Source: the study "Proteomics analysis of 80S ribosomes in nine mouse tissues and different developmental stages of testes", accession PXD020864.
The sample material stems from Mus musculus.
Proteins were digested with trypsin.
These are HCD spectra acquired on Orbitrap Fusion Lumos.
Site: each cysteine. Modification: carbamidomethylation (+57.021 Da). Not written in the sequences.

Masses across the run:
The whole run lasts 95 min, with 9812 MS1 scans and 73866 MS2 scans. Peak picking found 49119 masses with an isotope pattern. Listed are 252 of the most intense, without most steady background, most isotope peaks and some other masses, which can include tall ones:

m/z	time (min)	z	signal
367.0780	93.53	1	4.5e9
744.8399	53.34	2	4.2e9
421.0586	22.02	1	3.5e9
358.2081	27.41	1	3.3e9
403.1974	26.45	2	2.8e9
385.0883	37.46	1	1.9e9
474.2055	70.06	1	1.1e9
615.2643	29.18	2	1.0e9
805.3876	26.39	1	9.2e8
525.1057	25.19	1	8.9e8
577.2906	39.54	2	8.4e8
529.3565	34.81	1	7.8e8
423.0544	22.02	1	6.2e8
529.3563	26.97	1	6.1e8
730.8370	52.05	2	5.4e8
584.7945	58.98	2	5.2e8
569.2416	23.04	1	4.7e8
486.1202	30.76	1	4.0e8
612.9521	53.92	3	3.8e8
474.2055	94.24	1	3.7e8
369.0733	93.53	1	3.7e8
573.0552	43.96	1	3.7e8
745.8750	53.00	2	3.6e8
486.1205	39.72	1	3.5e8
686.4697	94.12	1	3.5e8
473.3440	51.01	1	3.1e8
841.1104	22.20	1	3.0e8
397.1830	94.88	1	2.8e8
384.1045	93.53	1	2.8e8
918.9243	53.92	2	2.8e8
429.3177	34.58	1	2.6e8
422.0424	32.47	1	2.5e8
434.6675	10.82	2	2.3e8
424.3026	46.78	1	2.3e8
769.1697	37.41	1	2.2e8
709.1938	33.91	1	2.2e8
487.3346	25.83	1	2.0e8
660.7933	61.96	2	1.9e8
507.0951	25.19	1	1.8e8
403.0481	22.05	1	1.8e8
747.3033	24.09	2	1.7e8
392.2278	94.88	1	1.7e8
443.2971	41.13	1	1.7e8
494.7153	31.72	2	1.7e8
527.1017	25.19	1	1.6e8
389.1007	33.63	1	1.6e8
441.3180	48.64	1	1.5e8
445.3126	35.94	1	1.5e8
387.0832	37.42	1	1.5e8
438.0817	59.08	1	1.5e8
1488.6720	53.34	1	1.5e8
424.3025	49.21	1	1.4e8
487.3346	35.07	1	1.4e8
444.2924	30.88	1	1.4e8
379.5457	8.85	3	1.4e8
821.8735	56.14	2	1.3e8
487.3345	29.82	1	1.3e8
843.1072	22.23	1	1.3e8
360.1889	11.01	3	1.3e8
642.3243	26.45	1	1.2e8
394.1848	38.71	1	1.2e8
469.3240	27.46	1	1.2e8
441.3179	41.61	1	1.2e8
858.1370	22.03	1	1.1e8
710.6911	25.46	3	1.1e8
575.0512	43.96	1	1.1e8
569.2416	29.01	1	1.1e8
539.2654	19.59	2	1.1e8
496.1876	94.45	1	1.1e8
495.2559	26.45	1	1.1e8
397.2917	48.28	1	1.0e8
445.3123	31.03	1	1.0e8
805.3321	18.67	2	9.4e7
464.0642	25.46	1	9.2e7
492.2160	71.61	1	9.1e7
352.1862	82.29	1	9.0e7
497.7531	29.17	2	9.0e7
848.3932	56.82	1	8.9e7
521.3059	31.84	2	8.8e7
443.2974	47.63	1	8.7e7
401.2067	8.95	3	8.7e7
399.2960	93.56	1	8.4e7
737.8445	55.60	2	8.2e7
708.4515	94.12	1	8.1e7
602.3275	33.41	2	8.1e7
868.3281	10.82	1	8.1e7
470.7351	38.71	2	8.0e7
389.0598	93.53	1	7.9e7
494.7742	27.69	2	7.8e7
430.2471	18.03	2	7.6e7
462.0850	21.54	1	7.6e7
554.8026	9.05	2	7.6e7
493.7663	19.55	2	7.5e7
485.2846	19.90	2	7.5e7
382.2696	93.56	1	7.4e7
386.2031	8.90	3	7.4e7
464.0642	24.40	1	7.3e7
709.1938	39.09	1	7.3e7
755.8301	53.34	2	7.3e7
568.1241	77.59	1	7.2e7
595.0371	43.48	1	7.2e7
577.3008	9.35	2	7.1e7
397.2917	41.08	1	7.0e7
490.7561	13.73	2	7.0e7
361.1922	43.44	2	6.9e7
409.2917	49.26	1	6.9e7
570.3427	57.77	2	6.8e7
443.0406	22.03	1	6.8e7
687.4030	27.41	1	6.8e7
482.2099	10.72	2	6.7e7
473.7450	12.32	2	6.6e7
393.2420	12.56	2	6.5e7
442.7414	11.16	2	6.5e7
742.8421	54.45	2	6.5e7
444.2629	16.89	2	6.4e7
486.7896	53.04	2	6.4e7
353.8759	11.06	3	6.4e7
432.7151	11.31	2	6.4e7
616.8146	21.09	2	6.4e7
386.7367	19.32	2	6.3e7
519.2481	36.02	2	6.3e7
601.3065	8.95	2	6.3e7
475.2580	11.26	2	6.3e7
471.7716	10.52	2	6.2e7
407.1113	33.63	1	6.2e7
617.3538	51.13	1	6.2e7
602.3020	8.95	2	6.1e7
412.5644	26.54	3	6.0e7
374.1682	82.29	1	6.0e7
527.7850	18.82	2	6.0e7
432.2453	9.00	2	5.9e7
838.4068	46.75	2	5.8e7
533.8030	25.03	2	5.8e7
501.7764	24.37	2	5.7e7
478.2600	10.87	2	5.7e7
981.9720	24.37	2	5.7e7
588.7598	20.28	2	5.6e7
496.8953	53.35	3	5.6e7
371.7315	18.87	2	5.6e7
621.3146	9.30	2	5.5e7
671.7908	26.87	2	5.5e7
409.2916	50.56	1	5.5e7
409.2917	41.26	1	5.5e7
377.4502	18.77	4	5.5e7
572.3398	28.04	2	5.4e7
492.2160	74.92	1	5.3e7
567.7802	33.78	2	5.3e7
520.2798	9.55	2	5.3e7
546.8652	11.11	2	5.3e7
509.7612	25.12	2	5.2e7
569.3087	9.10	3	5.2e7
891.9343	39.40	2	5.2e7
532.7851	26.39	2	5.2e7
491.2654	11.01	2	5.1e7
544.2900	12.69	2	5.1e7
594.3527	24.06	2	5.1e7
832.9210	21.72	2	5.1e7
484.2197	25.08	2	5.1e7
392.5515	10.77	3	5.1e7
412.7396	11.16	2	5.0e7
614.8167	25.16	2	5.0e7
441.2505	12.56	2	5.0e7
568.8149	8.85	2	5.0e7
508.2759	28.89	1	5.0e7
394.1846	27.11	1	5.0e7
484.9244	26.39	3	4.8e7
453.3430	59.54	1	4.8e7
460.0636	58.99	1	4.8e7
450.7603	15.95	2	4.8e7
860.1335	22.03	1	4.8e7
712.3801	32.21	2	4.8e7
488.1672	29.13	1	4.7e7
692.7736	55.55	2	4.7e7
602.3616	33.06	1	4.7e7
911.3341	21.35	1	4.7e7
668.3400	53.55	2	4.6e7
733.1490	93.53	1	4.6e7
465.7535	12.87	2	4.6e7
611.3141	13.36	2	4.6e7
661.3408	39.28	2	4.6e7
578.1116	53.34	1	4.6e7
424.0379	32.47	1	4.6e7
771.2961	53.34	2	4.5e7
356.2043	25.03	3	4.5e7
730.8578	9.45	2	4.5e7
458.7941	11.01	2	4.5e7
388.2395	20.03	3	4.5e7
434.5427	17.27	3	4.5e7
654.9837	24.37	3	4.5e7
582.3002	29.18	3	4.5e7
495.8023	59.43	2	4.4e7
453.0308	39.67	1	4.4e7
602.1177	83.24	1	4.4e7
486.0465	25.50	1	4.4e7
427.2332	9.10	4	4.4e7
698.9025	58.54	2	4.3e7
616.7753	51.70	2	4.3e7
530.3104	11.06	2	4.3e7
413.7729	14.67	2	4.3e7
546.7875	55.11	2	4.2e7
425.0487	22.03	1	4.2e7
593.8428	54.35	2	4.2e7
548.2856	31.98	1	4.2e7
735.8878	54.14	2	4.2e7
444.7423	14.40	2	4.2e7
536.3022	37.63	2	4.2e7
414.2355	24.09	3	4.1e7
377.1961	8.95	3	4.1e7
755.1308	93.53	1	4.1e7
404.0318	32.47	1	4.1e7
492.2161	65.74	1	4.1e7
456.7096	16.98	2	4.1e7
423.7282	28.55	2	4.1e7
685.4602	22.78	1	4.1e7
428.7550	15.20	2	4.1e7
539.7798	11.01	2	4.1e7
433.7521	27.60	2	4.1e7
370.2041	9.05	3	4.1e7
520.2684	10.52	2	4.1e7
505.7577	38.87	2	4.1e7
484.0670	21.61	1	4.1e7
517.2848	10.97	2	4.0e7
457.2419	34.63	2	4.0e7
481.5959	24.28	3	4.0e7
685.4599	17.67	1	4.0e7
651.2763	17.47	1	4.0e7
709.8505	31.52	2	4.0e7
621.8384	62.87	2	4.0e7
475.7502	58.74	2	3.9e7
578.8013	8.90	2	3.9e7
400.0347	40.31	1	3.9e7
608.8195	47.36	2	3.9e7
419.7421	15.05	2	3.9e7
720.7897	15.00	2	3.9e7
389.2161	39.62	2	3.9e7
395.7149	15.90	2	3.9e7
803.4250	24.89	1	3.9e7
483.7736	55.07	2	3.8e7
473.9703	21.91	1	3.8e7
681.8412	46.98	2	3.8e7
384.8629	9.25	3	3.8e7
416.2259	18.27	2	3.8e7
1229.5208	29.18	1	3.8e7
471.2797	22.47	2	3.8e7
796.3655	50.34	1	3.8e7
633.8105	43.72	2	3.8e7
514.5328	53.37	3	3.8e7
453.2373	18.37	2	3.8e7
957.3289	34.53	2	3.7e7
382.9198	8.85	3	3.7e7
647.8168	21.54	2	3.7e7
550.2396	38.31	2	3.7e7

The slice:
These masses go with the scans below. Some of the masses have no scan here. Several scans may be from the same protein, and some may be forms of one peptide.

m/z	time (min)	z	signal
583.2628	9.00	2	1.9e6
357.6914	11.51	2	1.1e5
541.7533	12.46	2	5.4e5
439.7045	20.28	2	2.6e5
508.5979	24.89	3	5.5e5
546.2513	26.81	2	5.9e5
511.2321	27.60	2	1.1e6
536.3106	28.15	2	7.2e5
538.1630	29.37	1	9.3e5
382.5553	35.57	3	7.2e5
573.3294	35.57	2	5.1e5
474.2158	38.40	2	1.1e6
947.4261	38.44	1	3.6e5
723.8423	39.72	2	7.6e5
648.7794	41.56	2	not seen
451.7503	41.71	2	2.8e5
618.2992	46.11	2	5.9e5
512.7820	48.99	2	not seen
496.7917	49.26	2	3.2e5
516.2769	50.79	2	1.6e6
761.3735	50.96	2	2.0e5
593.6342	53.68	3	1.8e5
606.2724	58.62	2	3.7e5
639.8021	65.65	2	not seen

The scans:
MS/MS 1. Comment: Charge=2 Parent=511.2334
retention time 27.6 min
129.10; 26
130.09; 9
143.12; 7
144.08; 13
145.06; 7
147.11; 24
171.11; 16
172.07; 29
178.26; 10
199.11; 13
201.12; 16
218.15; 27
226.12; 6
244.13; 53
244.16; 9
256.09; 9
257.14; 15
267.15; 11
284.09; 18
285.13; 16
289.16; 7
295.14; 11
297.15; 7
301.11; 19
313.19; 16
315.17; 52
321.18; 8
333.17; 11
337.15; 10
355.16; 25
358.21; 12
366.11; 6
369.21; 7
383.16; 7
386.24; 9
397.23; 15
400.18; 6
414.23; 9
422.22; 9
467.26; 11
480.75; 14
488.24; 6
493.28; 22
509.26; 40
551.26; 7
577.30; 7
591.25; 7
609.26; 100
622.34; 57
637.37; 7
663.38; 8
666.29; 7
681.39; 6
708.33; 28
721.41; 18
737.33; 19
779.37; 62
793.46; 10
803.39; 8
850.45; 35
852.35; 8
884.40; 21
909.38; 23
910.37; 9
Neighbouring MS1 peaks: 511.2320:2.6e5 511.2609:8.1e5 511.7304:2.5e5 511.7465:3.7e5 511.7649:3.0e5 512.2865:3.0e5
Hits:
1) HFCLMGEK, probability 99%
Interpreted peaks: 315.17 (y3-18), 129.10 (y1-18), 147.11 (y1), 884.40 (y7), 737.33 (y6), 285.13 (b2), 257.14 (a2), 333.17 (y3), 130.09 (y1-17), 577.30 (y5)

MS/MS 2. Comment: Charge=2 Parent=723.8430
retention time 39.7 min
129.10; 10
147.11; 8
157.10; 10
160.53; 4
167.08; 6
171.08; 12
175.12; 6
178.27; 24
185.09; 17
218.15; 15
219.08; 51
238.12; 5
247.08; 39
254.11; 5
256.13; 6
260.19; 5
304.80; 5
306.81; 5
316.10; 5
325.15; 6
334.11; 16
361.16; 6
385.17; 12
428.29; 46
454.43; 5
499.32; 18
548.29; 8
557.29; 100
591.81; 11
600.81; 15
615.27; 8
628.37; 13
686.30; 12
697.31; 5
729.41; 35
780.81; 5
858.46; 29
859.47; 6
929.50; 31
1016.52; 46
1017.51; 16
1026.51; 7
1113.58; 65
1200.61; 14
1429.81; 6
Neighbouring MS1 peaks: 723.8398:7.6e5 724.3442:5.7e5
Hits:
1) DMSPSAETEAPLAK, probability 99%
Interpreted peaks: 557.29 (y11^2), 1113.58 (y11), 219.08 (a2), 428.29 (y4), 1016.52 (y10), 247.08 (b2), 729.41 (y7), 929.50 (y9), 858.46 (y8), 499.32 (y5), 185.09 (internal SP), 334.11 (b3), 600.81 (y12^2), 218.15 (y2), 1200.61 (y12), 628.37 (y6), 385.17 (internal PSAE), 591.81 (y12-18^2), 129.10 (y1-18), 157.10 (internal SP-28), 548.29 (y11-18^2), 147.11 (y1), 615.27 (internal PSAETE), 256.13 (internal PSA), 167.08 (internal SP-18), 238.12 (internal PSA-18), 316.10 (b3-18)

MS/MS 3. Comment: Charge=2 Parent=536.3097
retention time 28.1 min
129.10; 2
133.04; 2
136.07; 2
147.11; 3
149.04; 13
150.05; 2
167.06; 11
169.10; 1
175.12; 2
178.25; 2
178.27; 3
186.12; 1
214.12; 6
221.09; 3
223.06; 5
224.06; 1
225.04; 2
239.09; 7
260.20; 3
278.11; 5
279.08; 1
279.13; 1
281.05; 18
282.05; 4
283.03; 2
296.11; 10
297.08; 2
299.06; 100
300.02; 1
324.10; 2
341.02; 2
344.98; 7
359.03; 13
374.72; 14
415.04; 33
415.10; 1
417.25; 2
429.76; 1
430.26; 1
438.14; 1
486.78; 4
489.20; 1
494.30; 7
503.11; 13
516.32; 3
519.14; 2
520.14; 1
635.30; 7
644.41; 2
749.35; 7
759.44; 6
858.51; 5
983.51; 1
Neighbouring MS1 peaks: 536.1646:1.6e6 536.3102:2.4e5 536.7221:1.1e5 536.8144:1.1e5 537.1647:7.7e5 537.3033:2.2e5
Hits:
1) VNVDKVLER, probability 90%
Interpreted peaks: 214.12 (b2), 759.44 (y6), 858.51 (y7), 486.78 (y8^2), 516.32 (y4), 175.12 (y1), 644.41 (y5), 417.25 (y3), 430.26 (y7^2 13C), 429.76 (y7^2), 186.12 (a2)

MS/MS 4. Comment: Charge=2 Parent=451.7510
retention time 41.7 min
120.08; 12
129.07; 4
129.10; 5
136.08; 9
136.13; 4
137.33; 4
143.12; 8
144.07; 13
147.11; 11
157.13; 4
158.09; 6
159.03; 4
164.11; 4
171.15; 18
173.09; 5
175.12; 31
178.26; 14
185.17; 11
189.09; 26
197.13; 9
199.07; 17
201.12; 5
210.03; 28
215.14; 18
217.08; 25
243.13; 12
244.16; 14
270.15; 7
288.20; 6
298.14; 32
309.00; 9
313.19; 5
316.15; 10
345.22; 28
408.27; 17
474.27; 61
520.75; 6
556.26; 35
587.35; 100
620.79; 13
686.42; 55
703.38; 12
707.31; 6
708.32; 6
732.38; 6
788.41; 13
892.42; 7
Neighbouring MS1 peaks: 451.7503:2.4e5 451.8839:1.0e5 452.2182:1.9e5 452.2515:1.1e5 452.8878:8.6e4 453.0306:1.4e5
Hits:
1) DTVIEGLR, probability 99%
Interpreted peaks: 587.35 (y5), 474.27 (y4), 686.42 (y6), 298.14 (b3-18), 175.12 (y1), 345.22 (y3), 189.09 (a2), 217.08 (b2), 215.14 (internal IE-28), 199.07 (b2-18), 243.13 (internal IE), 316.15 (b3), 158.09 (y1-17), 288.20 (y2), 201.12 (internal TV)

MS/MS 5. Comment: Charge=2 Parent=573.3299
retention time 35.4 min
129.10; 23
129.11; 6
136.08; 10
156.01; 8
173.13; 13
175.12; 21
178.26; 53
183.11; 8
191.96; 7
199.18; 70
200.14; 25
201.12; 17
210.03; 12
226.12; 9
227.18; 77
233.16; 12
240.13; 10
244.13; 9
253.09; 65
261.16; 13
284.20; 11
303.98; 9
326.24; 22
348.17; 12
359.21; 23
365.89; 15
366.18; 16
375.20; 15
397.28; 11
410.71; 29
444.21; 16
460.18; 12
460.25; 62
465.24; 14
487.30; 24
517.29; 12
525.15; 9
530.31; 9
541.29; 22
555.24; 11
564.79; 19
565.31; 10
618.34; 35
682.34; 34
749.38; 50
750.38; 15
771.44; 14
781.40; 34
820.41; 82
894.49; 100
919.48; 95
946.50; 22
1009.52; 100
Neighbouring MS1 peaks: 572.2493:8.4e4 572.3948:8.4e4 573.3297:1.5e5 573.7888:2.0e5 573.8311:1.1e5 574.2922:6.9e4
Hits:
1) LIVAMMKPSR, probability 99%
Interpreted peaks: 919.48 (y8), 820.41 (y7), 227.18 (b2), 199.18 (a2), 460.25 (y8^2), 749.38 (y6), 618.34 (y5), 410.71 (y7^2), 487.30 (y4), 359.21 (y3), 326.24 (b3), 175.12 (y1), 375.20 (y6^2), 284.20 (internal IVA), 397.28 (b4), 129.11 (immonium R)
Probably co-isolated: HDLVMNVYR (2+), giving 253.09 (b2), 366.18 (b3), 465.24 (b4), 682.34 (y5), 781.40 (y6), 894.49 (y7), 1009.52 (y8)

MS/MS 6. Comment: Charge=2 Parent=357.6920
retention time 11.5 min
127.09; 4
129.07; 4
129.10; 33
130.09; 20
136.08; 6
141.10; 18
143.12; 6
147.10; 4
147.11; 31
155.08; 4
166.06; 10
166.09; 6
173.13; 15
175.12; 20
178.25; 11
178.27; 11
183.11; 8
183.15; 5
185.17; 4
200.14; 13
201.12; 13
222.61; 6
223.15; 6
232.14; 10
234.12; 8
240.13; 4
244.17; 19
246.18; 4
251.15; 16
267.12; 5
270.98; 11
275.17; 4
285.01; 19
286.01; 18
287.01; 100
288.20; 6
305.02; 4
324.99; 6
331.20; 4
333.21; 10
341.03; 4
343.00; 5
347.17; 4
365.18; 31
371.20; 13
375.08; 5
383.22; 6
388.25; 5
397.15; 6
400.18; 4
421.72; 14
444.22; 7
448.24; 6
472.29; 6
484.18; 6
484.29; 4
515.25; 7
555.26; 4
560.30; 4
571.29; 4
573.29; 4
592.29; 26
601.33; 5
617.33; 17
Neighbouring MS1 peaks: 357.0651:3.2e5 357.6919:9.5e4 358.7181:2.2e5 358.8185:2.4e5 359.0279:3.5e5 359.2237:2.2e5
Hits:
1) PGGDLGAK, probability 80%
2) none of these, probability 20%
Interpreted peaks: 129.10 (y1-18), 147.11 (y1), 130.09 (y1-17), 617.33 (y7), 200.14 (y2-18), 201.12 (y2-17), 388.25 (y4), 275.17 (y3), 155.08 (b2), 127.09 (a2)

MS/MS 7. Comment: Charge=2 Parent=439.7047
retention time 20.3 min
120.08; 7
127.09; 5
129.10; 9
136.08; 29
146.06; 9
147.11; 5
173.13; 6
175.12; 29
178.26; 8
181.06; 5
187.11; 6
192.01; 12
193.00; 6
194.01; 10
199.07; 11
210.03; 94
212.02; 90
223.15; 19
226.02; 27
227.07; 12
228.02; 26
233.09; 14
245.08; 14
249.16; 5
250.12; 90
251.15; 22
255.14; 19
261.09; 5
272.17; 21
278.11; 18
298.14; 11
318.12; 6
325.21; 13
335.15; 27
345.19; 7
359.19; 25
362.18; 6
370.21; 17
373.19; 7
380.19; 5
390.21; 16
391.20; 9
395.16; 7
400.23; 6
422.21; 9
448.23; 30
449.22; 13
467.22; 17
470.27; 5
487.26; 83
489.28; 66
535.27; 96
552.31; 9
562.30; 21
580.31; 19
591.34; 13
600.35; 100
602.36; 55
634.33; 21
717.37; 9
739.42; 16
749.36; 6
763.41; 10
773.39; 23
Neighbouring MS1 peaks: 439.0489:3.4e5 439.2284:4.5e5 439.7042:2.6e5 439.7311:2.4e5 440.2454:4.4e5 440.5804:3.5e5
Hits:
1) EDVSLCR, probability 99%
Interpreted peaks: 535.27 (y4), 448.23 (y3), 175.12 (y1), 335.15 (y2), 634.33 (y5), 245.08 (b2), 227.07 (b2-18), 749.36 (y6), 318.12 (y2-17)
Probably co-isolated: NYLSQPR (2+), giving 272.17 (y2), 278.11 (b2), 391.20 (b3), 400.23 (y3), 487.26 (y4), 600.35 (y5), 763.41 (y6)

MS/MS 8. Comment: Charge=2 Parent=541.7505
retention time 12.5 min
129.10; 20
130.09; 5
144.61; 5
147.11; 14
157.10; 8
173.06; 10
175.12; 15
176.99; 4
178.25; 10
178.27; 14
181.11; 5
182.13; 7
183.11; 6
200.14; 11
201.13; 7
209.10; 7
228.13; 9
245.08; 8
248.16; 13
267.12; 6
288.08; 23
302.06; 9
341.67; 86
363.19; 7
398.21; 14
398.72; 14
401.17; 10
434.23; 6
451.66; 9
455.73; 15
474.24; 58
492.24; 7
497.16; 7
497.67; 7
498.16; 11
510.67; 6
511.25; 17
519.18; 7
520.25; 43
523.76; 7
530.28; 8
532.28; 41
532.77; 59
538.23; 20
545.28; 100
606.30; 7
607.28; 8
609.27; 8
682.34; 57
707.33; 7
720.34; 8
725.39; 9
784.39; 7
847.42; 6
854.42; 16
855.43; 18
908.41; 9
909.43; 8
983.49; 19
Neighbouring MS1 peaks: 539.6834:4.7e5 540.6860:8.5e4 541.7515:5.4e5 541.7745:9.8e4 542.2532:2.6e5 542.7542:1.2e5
Hits:
1) [Carbamyl]-EDIHAGGGGAR, probability 90%
Interpreted peaks: 545.28 (y7), 341.67 (y8^2), 474.24 (y6), 682.34 (y8), 288.08 (b2), 538.23 (b4), 455.73 (y10^2), 175.12 (y1), 398.72 (y9^2 13C), 398.21 (y9^2), 173.06 (b1), 401.17 (b3), 609.27 (b5), 209.10 (internal HA), 181.11 (internal HA-28)

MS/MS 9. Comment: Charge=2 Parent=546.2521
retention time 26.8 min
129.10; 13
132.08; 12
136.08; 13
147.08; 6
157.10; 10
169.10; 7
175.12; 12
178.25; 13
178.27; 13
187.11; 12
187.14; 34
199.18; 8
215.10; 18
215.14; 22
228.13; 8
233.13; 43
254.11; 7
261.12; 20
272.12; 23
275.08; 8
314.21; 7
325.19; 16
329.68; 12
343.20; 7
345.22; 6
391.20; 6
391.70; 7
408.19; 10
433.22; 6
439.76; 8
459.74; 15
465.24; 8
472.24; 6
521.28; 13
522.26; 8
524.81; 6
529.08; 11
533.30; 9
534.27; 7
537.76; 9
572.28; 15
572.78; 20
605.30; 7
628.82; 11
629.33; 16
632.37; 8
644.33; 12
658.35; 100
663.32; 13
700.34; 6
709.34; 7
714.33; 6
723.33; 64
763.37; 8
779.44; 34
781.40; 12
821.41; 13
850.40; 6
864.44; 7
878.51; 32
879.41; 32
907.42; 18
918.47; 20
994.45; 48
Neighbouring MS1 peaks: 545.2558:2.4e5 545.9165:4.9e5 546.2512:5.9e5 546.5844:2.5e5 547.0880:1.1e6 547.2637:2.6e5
Hits:
1) PSGSSAATGSNR, probability 90%
Interpreted peaks: 994.45 (y11), 907.42 (y10), 175.12 (y1), 157.10 (a2), 763.37 (y8), 605.30 (y6), 534.27 (y5), 850.40 (y9), 433.22 (y4)

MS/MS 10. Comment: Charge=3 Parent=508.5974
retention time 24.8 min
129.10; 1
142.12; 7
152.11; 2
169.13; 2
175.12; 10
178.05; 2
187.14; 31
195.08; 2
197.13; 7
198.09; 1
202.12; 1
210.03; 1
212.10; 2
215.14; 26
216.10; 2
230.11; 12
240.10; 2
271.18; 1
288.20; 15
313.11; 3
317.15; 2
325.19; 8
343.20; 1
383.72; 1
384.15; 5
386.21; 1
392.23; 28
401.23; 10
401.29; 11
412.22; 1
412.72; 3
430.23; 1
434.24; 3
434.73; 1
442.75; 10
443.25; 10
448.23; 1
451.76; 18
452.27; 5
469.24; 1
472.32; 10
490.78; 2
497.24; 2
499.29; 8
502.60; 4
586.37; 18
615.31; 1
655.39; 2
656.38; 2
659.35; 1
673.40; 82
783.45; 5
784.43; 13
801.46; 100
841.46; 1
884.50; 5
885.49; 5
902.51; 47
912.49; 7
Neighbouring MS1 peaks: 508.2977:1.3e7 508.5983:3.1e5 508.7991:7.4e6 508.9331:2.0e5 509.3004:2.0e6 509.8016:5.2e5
Hits: unknown
Seems to contain ions of: ITQSNAILR (2+), giving 175.12 (y1), 215.14 (b2), 288.20 (y2), 343.20 (b3), 401.29 (y3), 430.23 (b4), 472.32 (y4), 586.37 (y5), 615.31 (b6), 673.40 (y6), 801.46 (y7), 902.51 (y8)

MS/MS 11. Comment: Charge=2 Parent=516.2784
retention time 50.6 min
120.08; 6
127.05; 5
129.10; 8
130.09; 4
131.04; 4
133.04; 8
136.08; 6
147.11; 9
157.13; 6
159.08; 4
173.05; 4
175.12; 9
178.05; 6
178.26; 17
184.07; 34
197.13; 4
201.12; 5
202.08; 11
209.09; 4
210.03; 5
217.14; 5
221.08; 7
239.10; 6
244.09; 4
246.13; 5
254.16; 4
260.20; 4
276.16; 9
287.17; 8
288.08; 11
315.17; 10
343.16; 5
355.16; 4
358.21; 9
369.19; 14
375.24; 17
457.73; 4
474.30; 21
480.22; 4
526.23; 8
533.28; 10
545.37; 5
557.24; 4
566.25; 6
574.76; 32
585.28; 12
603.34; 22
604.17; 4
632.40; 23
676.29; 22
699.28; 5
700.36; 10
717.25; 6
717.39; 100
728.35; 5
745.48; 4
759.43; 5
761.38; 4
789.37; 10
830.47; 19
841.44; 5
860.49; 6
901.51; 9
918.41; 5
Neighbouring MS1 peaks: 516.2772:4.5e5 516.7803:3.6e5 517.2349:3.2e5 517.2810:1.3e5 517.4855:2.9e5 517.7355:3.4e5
Hits:
1) [Carbamyl]-SAINEVVTR, probability 90%
Interpreted peaks: 717.39 (y6), 184.07 (b2-18), 603.34 (y5), 474.30 (y4), 830.47 (y7), 375.24 (y3), 202.08 (b2), 700.36 (y6-17), 315.17 (b3), 358.21 (y3-17), 175.12 (y1), 901.51 (y8), 276.16 (y2), 287.17 (a3), 201.12 (internal VT), 244.09 (internal NE), 131.04 (b1)

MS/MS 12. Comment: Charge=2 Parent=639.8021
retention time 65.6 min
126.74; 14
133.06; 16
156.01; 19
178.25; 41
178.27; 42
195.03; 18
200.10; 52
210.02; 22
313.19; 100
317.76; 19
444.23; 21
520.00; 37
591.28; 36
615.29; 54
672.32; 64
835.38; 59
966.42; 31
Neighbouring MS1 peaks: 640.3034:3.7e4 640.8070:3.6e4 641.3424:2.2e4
Hits:
1) [Carbamyl]-GVLMYGPPGCGK, probability 40%
2) none of these, probability 60%
Interpreted peaks: 313.19 (b3), 672.32 (y7), 835.38 (y8), 615.29 (y6), 200.10 (b2), 966.42 (y9), 444.23 (b4)

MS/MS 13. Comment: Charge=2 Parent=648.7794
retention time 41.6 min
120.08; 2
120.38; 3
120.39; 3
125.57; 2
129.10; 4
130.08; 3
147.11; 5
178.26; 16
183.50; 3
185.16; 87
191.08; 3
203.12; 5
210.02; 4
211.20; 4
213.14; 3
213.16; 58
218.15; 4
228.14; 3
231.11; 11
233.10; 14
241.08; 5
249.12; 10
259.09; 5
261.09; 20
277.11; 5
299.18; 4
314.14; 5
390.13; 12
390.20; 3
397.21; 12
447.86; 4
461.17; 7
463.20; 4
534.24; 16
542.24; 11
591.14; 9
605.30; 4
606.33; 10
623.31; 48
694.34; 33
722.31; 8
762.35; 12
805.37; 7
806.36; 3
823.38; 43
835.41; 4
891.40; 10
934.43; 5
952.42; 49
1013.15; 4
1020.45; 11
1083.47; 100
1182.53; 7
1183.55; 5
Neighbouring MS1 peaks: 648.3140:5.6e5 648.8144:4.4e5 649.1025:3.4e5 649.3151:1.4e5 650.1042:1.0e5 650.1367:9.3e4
Hits:
1) EFEELDAQCR, probability 90%
Interpreted peaks: 534.24 (y4), 762.35 (y6), 1020.45 (y8), 249.12 (a2), 891.40 (y7), 277.11 (b2), 463.20 (y3), 120.08 (immonium F)

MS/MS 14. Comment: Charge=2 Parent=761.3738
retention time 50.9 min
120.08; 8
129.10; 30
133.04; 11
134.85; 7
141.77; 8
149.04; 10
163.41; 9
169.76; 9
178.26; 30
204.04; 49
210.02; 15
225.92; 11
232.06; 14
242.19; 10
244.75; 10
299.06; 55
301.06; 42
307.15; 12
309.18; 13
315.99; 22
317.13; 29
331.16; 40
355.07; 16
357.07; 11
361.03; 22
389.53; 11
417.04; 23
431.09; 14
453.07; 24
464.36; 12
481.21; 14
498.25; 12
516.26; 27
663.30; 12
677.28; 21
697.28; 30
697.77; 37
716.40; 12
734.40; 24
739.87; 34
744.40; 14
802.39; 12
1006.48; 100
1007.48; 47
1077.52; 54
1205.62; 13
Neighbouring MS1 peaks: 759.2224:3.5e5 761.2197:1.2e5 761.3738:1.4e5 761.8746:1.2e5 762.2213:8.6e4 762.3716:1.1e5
Hits:
1) [Carbamyl]-CLKAPILSDSSCK, probability 90%
Interpreted peaks: 1006.48 (y9), 1077.52 (y10), 204.04 (b1), 129.10 (y1-18), 317.13 (b2), 516.26 (b4), 481.21 (y4), 1205.62 (y11), 307.15 (y2), 498.25 (b4-18), 133.04 (immonium C(cam))

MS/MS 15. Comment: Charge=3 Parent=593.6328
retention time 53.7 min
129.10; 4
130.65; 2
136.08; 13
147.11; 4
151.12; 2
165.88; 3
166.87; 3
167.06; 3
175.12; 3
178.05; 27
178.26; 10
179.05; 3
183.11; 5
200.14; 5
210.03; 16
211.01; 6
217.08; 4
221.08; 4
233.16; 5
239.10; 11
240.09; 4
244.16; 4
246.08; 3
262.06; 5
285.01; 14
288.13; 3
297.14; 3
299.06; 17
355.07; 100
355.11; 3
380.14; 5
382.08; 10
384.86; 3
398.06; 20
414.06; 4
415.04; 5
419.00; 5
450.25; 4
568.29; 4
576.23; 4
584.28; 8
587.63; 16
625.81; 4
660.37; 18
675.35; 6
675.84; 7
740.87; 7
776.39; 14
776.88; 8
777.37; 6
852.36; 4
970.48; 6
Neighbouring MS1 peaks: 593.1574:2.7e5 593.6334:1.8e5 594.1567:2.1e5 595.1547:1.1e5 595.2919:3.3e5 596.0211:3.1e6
Hits:
1) QVAMVDRWPETGYVK, probability 90%
Interpreted peaks: 587.63 (precursor-18^3), 776.39 (y13^2), 136.08 (immonium Y), 740.87 (y12^2), 675.35 (y11^2), 200.14 (a2), 625.81 (y10^2), 129.10 (y1-18), 147.11 (y1), 568.29 (y9^2)

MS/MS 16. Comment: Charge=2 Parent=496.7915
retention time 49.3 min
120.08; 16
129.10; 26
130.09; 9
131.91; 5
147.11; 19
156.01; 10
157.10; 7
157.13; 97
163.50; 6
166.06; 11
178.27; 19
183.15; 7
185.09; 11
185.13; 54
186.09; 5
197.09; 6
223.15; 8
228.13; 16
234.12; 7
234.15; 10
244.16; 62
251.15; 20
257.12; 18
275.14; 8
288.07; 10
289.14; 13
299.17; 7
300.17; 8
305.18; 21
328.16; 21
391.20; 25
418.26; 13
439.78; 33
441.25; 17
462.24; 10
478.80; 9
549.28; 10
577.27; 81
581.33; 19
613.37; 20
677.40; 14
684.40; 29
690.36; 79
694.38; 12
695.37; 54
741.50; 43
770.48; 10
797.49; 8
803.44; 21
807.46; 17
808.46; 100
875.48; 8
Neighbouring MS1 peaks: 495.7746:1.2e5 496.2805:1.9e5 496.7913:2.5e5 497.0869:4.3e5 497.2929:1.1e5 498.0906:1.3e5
Hits:
1) AILNYIASK, probability 99%
Interpreted peaks: 808.46 (y7), 157.13 (a2), 695.37 (y6), 185.13 (b2), 129.10 (y1-18), 391.20 (internal LNY), 305.18 (y3), 581.33 (y5), 147.11 (y1), 418.26 (y4), 234.15 (y2), 462.24 (internal NYIA), 130.09 (y1-17)

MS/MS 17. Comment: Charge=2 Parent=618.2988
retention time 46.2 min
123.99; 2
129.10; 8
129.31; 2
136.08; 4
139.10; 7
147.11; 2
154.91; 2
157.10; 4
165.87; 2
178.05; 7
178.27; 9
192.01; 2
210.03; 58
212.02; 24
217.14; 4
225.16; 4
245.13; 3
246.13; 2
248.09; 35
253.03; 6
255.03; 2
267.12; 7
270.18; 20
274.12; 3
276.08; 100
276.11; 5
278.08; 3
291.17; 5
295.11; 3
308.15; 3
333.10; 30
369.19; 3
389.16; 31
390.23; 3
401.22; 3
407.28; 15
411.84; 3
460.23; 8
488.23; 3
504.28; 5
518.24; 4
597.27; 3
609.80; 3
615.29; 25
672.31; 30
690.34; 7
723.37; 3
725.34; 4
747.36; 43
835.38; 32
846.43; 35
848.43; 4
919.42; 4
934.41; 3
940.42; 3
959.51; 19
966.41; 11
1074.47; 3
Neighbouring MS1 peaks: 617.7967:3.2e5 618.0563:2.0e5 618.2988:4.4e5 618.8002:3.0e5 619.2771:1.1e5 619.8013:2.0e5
Hits:
1) GVLMYGPPGCGK, probability 99%
Interpreted peaks: 835.38 (y8), 672.31 (y7), 615.29 (y6), 270.18 (b3), 966.41 (y9), 129.10 (a2), 518.24 (y5), 136.08 (immonium Y), 157.10 (b2), 401.22 (b4), 308.15 (y6^2), 147.11 (y1)

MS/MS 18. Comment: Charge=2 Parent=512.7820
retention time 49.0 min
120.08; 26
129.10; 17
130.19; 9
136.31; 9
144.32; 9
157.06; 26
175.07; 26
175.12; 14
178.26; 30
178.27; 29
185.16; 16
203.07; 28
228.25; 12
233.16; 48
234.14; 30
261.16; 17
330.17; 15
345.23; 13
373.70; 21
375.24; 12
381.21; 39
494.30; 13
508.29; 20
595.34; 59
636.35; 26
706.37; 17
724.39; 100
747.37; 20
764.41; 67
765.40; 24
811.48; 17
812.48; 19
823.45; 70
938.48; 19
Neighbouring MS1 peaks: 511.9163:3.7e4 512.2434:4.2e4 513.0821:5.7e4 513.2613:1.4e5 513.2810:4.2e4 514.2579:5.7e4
Hits:
1) FLQQYGLR, probability 99%
Interpreted peaks: 764.41 (y6), 233.16 (a2), 636.35 (y5), 120.08 (immonium F), 508.29 (y4), 747.37 (y6-17), 261.16 (b2), 175.12 (y1), 345.23 (y3)
Probably co-isolated: SDVETIFSK (2+), giving 203.07 (b2), 234.14 (y2), 381.21 (y3), 494.30 (y4), 595.34 (y5), 724.39 (y6), 938.48 (y8)

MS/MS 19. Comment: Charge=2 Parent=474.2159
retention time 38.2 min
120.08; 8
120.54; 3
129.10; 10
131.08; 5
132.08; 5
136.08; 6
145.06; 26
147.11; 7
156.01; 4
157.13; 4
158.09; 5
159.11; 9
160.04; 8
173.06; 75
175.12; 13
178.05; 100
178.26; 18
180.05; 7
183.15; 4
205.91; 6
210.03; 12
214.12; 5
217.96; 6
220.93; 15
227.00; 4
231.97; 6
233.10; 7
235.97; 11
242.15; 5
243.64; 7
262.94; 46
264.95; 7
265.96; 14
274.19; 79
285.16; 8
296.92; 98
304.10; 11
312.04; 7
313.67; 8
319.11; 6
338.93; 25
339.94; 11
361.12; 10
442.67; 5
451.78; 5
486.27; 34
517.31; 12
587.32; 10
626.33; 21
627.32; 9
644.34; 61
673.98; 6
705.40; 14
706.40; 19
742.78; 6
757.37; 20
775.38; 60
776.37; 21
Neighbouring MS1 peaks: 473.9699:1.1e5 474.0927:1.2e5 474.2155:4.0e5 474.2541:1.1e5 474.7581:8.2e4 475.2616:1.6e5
Hits:
1) [Carbamyl]-EMGTPDVR, probability 90%
Interpreted peaks: 274.19 (y2), 173.06 (b1), 644.34 (y6), 775.38 (y7), 486.27 (y4), 145.06 (a1), 626.33 (y6-18), 757.37 (y7-18), 175.12 (y1), 304.10 (b2), 587.32 (y5), 361.12 (b3), 285.16 (y5-18^2), 313.67 (y6-18^2), 243.64 (y4^2), 158.09 (y1-17)

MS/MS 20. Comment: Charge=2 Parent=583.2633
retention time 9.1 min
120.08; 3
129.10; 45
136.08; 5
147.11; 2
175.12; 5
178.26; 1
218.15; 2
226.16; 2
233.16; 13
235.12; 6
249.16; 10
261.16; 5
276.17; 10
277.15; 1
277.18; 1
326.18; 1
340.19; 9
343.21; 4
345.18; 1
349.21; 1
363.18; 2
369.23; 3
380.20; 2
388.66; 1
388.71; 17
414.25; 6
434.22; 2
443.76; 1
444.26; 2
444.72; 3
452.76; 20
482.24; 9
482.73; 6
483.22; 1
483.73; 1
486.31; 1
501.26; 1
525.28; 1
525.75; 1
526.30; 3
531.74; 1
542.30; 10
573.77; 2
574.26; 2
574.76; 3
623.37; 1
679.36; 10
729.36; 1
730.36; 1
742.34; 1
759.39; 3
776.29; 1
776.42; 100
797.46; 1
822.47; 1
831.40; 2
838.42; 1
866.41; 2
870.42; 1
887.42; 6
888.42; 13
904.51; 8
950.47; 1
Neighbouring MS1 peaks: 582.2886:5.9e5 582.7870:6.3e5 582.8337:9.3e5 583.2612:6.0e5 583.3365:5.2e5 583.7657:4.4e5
Hits:
1) DSPGDTSHPPR, probability 90%
Interpreted peaks: 482.24 (y9^2), 175.12 (y1), 369.23 (y3), 574.76 (precursor-18^2 13C), 574.26 (precursor-18^2), 866.41 (y8), 525.75 (y10^2)

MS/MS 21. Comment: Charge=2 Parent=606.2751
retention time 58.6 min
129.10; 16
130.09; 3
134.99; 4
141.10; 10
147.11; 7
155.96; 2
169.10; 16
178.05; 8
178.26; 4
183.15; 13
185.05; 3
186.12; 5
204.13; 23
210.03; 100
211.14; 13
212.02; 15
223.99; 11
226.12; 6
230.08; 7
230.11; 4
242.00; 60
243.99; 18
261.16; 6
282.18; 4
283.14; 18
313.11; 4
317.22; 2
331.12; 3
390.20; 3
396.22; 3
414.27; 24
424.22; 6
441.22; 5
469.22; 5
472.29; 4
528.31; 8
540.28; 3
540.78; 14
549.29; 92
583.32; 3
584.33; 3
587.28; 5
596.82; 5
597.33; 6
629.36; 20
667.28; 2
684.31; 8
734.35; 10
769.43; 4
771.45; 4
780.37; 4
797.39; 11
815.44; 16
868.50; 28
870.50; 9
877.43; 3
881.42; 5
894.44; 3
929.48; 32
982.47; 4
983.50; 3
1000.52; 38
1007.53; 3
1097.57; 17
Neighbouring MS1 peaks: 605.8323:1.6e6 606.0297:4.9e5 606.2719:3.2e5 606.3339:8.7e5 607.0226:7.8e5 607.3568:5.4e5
Hits:
1) DNTFFYYNK, probability 90%
Interpreted peaks: 129.10 (y1-18), 734.35 (y5), 230.08 (b2), 147.11 (y1), 261.16 (y2), 424.22 (y3), 587.28 (y4), 881.42 (y6), 313.11 (b3-18), 982.47 (y7), 331.12 (b3), 130.09 (y1-17)
Probably co-isolated: IPANWTNPLGK (2+), giving 204.13 (y2), 211.14 (b2), 282.18 (b3), 317.22 (y3), 414.27 (y4), 528.31 (y5), 629.36 (y6), 797.39 (b7), 815.44 (y7), 894.44 (b8), 929.48 (y8), 1000.52 (y9), 1007.53 (b9), 1097.57 (y10)

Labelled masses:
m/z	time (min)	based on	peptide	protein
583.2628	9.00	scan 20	DSPGDTSHPPR	Adam1b (or a close relative)
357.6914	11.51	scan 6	PGGDLGAK (uncertain)	Nmt2, if the peptide is right
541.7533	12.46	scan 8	[Carbamyl]-EDIHAGGGGAR	Hnrnpa0
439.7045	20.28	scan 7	EDVSLCR	Pebp4
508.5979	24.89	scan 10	unknown	-
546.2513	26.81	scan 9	PSGSSAATGSNR	Vamp3
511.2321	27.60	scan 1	HFCLMGEK	Adam1b (or a close relative)
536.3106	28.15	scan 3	VNVDKVLER	Vamp3 (or a close relative)
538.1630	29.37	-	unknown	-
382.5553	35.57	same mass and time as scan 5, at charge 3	LIVAMMKPSR	Anxa5
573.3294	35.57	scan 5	LIVAMMKPSR	Anxa5
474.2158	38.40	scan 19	[Carbamyl]-EMGTPDVR	Rpl31
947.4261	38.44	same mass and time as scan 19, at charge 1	[Carbamyl]-EMGTPDVR	Rpl31
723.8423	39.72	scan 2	DMSPSAETEAPLAK	Map4
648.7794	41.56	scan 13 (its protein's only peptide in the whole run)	EFEELDAQCR	Ptpn2 (rests on one peptide)
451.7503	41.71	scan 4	DTVIEGLR	Agpat3
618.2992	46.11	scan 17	GVLMYGPPGCGK	Psmc4
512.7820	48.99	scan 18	FLQQYGLR	Pebp4
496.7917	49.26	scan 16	AILNYIASK	Gsta3
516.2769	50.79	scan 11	[Carbamyl]-SAINEVVTR	Rpl31
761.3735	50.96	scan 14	[Carbamyl]-CLKAPILSDSSCK	PRSS1 of Bos taurus, a contaminant
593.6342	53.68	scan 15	QVAMVDRWPETGYVK	Meig1
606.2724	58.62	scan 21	DNTFFYYNK	Meig1
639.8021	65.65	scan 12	[Carbamyl]-GVLMYGPPGCGK (only a guess)	Psmc4, if the peptide is right

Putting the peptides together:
- Scans 1 and 20: 2 peptides of Disintegrin and metalloproteinase domain-containing protein 1b (Adam1b, Q8R534). These scans cover residues 175-185 and 359-366 of its 806 residues. Each could also come from a close relative.
- Scans 3 and 9: 2 peptides of Vesicle-associated membrane protein 3 (Vamp3, P63024). These scans cover residues 6-17 and 35-43 of its 103 residues. 1 of the peptides could also come from a close relative.
- Scans 7 and 18: 2 peptides of Phosphatidylethanolamine-binding protein 4 (Pebp4, Q9D9G2). These scans cover residues 60-66 and 202-209 of its 242 residues.
- Scans 11 and 19: 2 peptides of Large ribosomal subunit protein eL31 (Rpl31, P62900). These scans cover residues 15-23 and 56-63 of its 125 residues.
- Scans 15 and 21: 2 peptides of Meiosis-expressed gene 1 protein (Meig1, Q61845). These scans cover residues 43-57 and 63-71 of its 88 residues.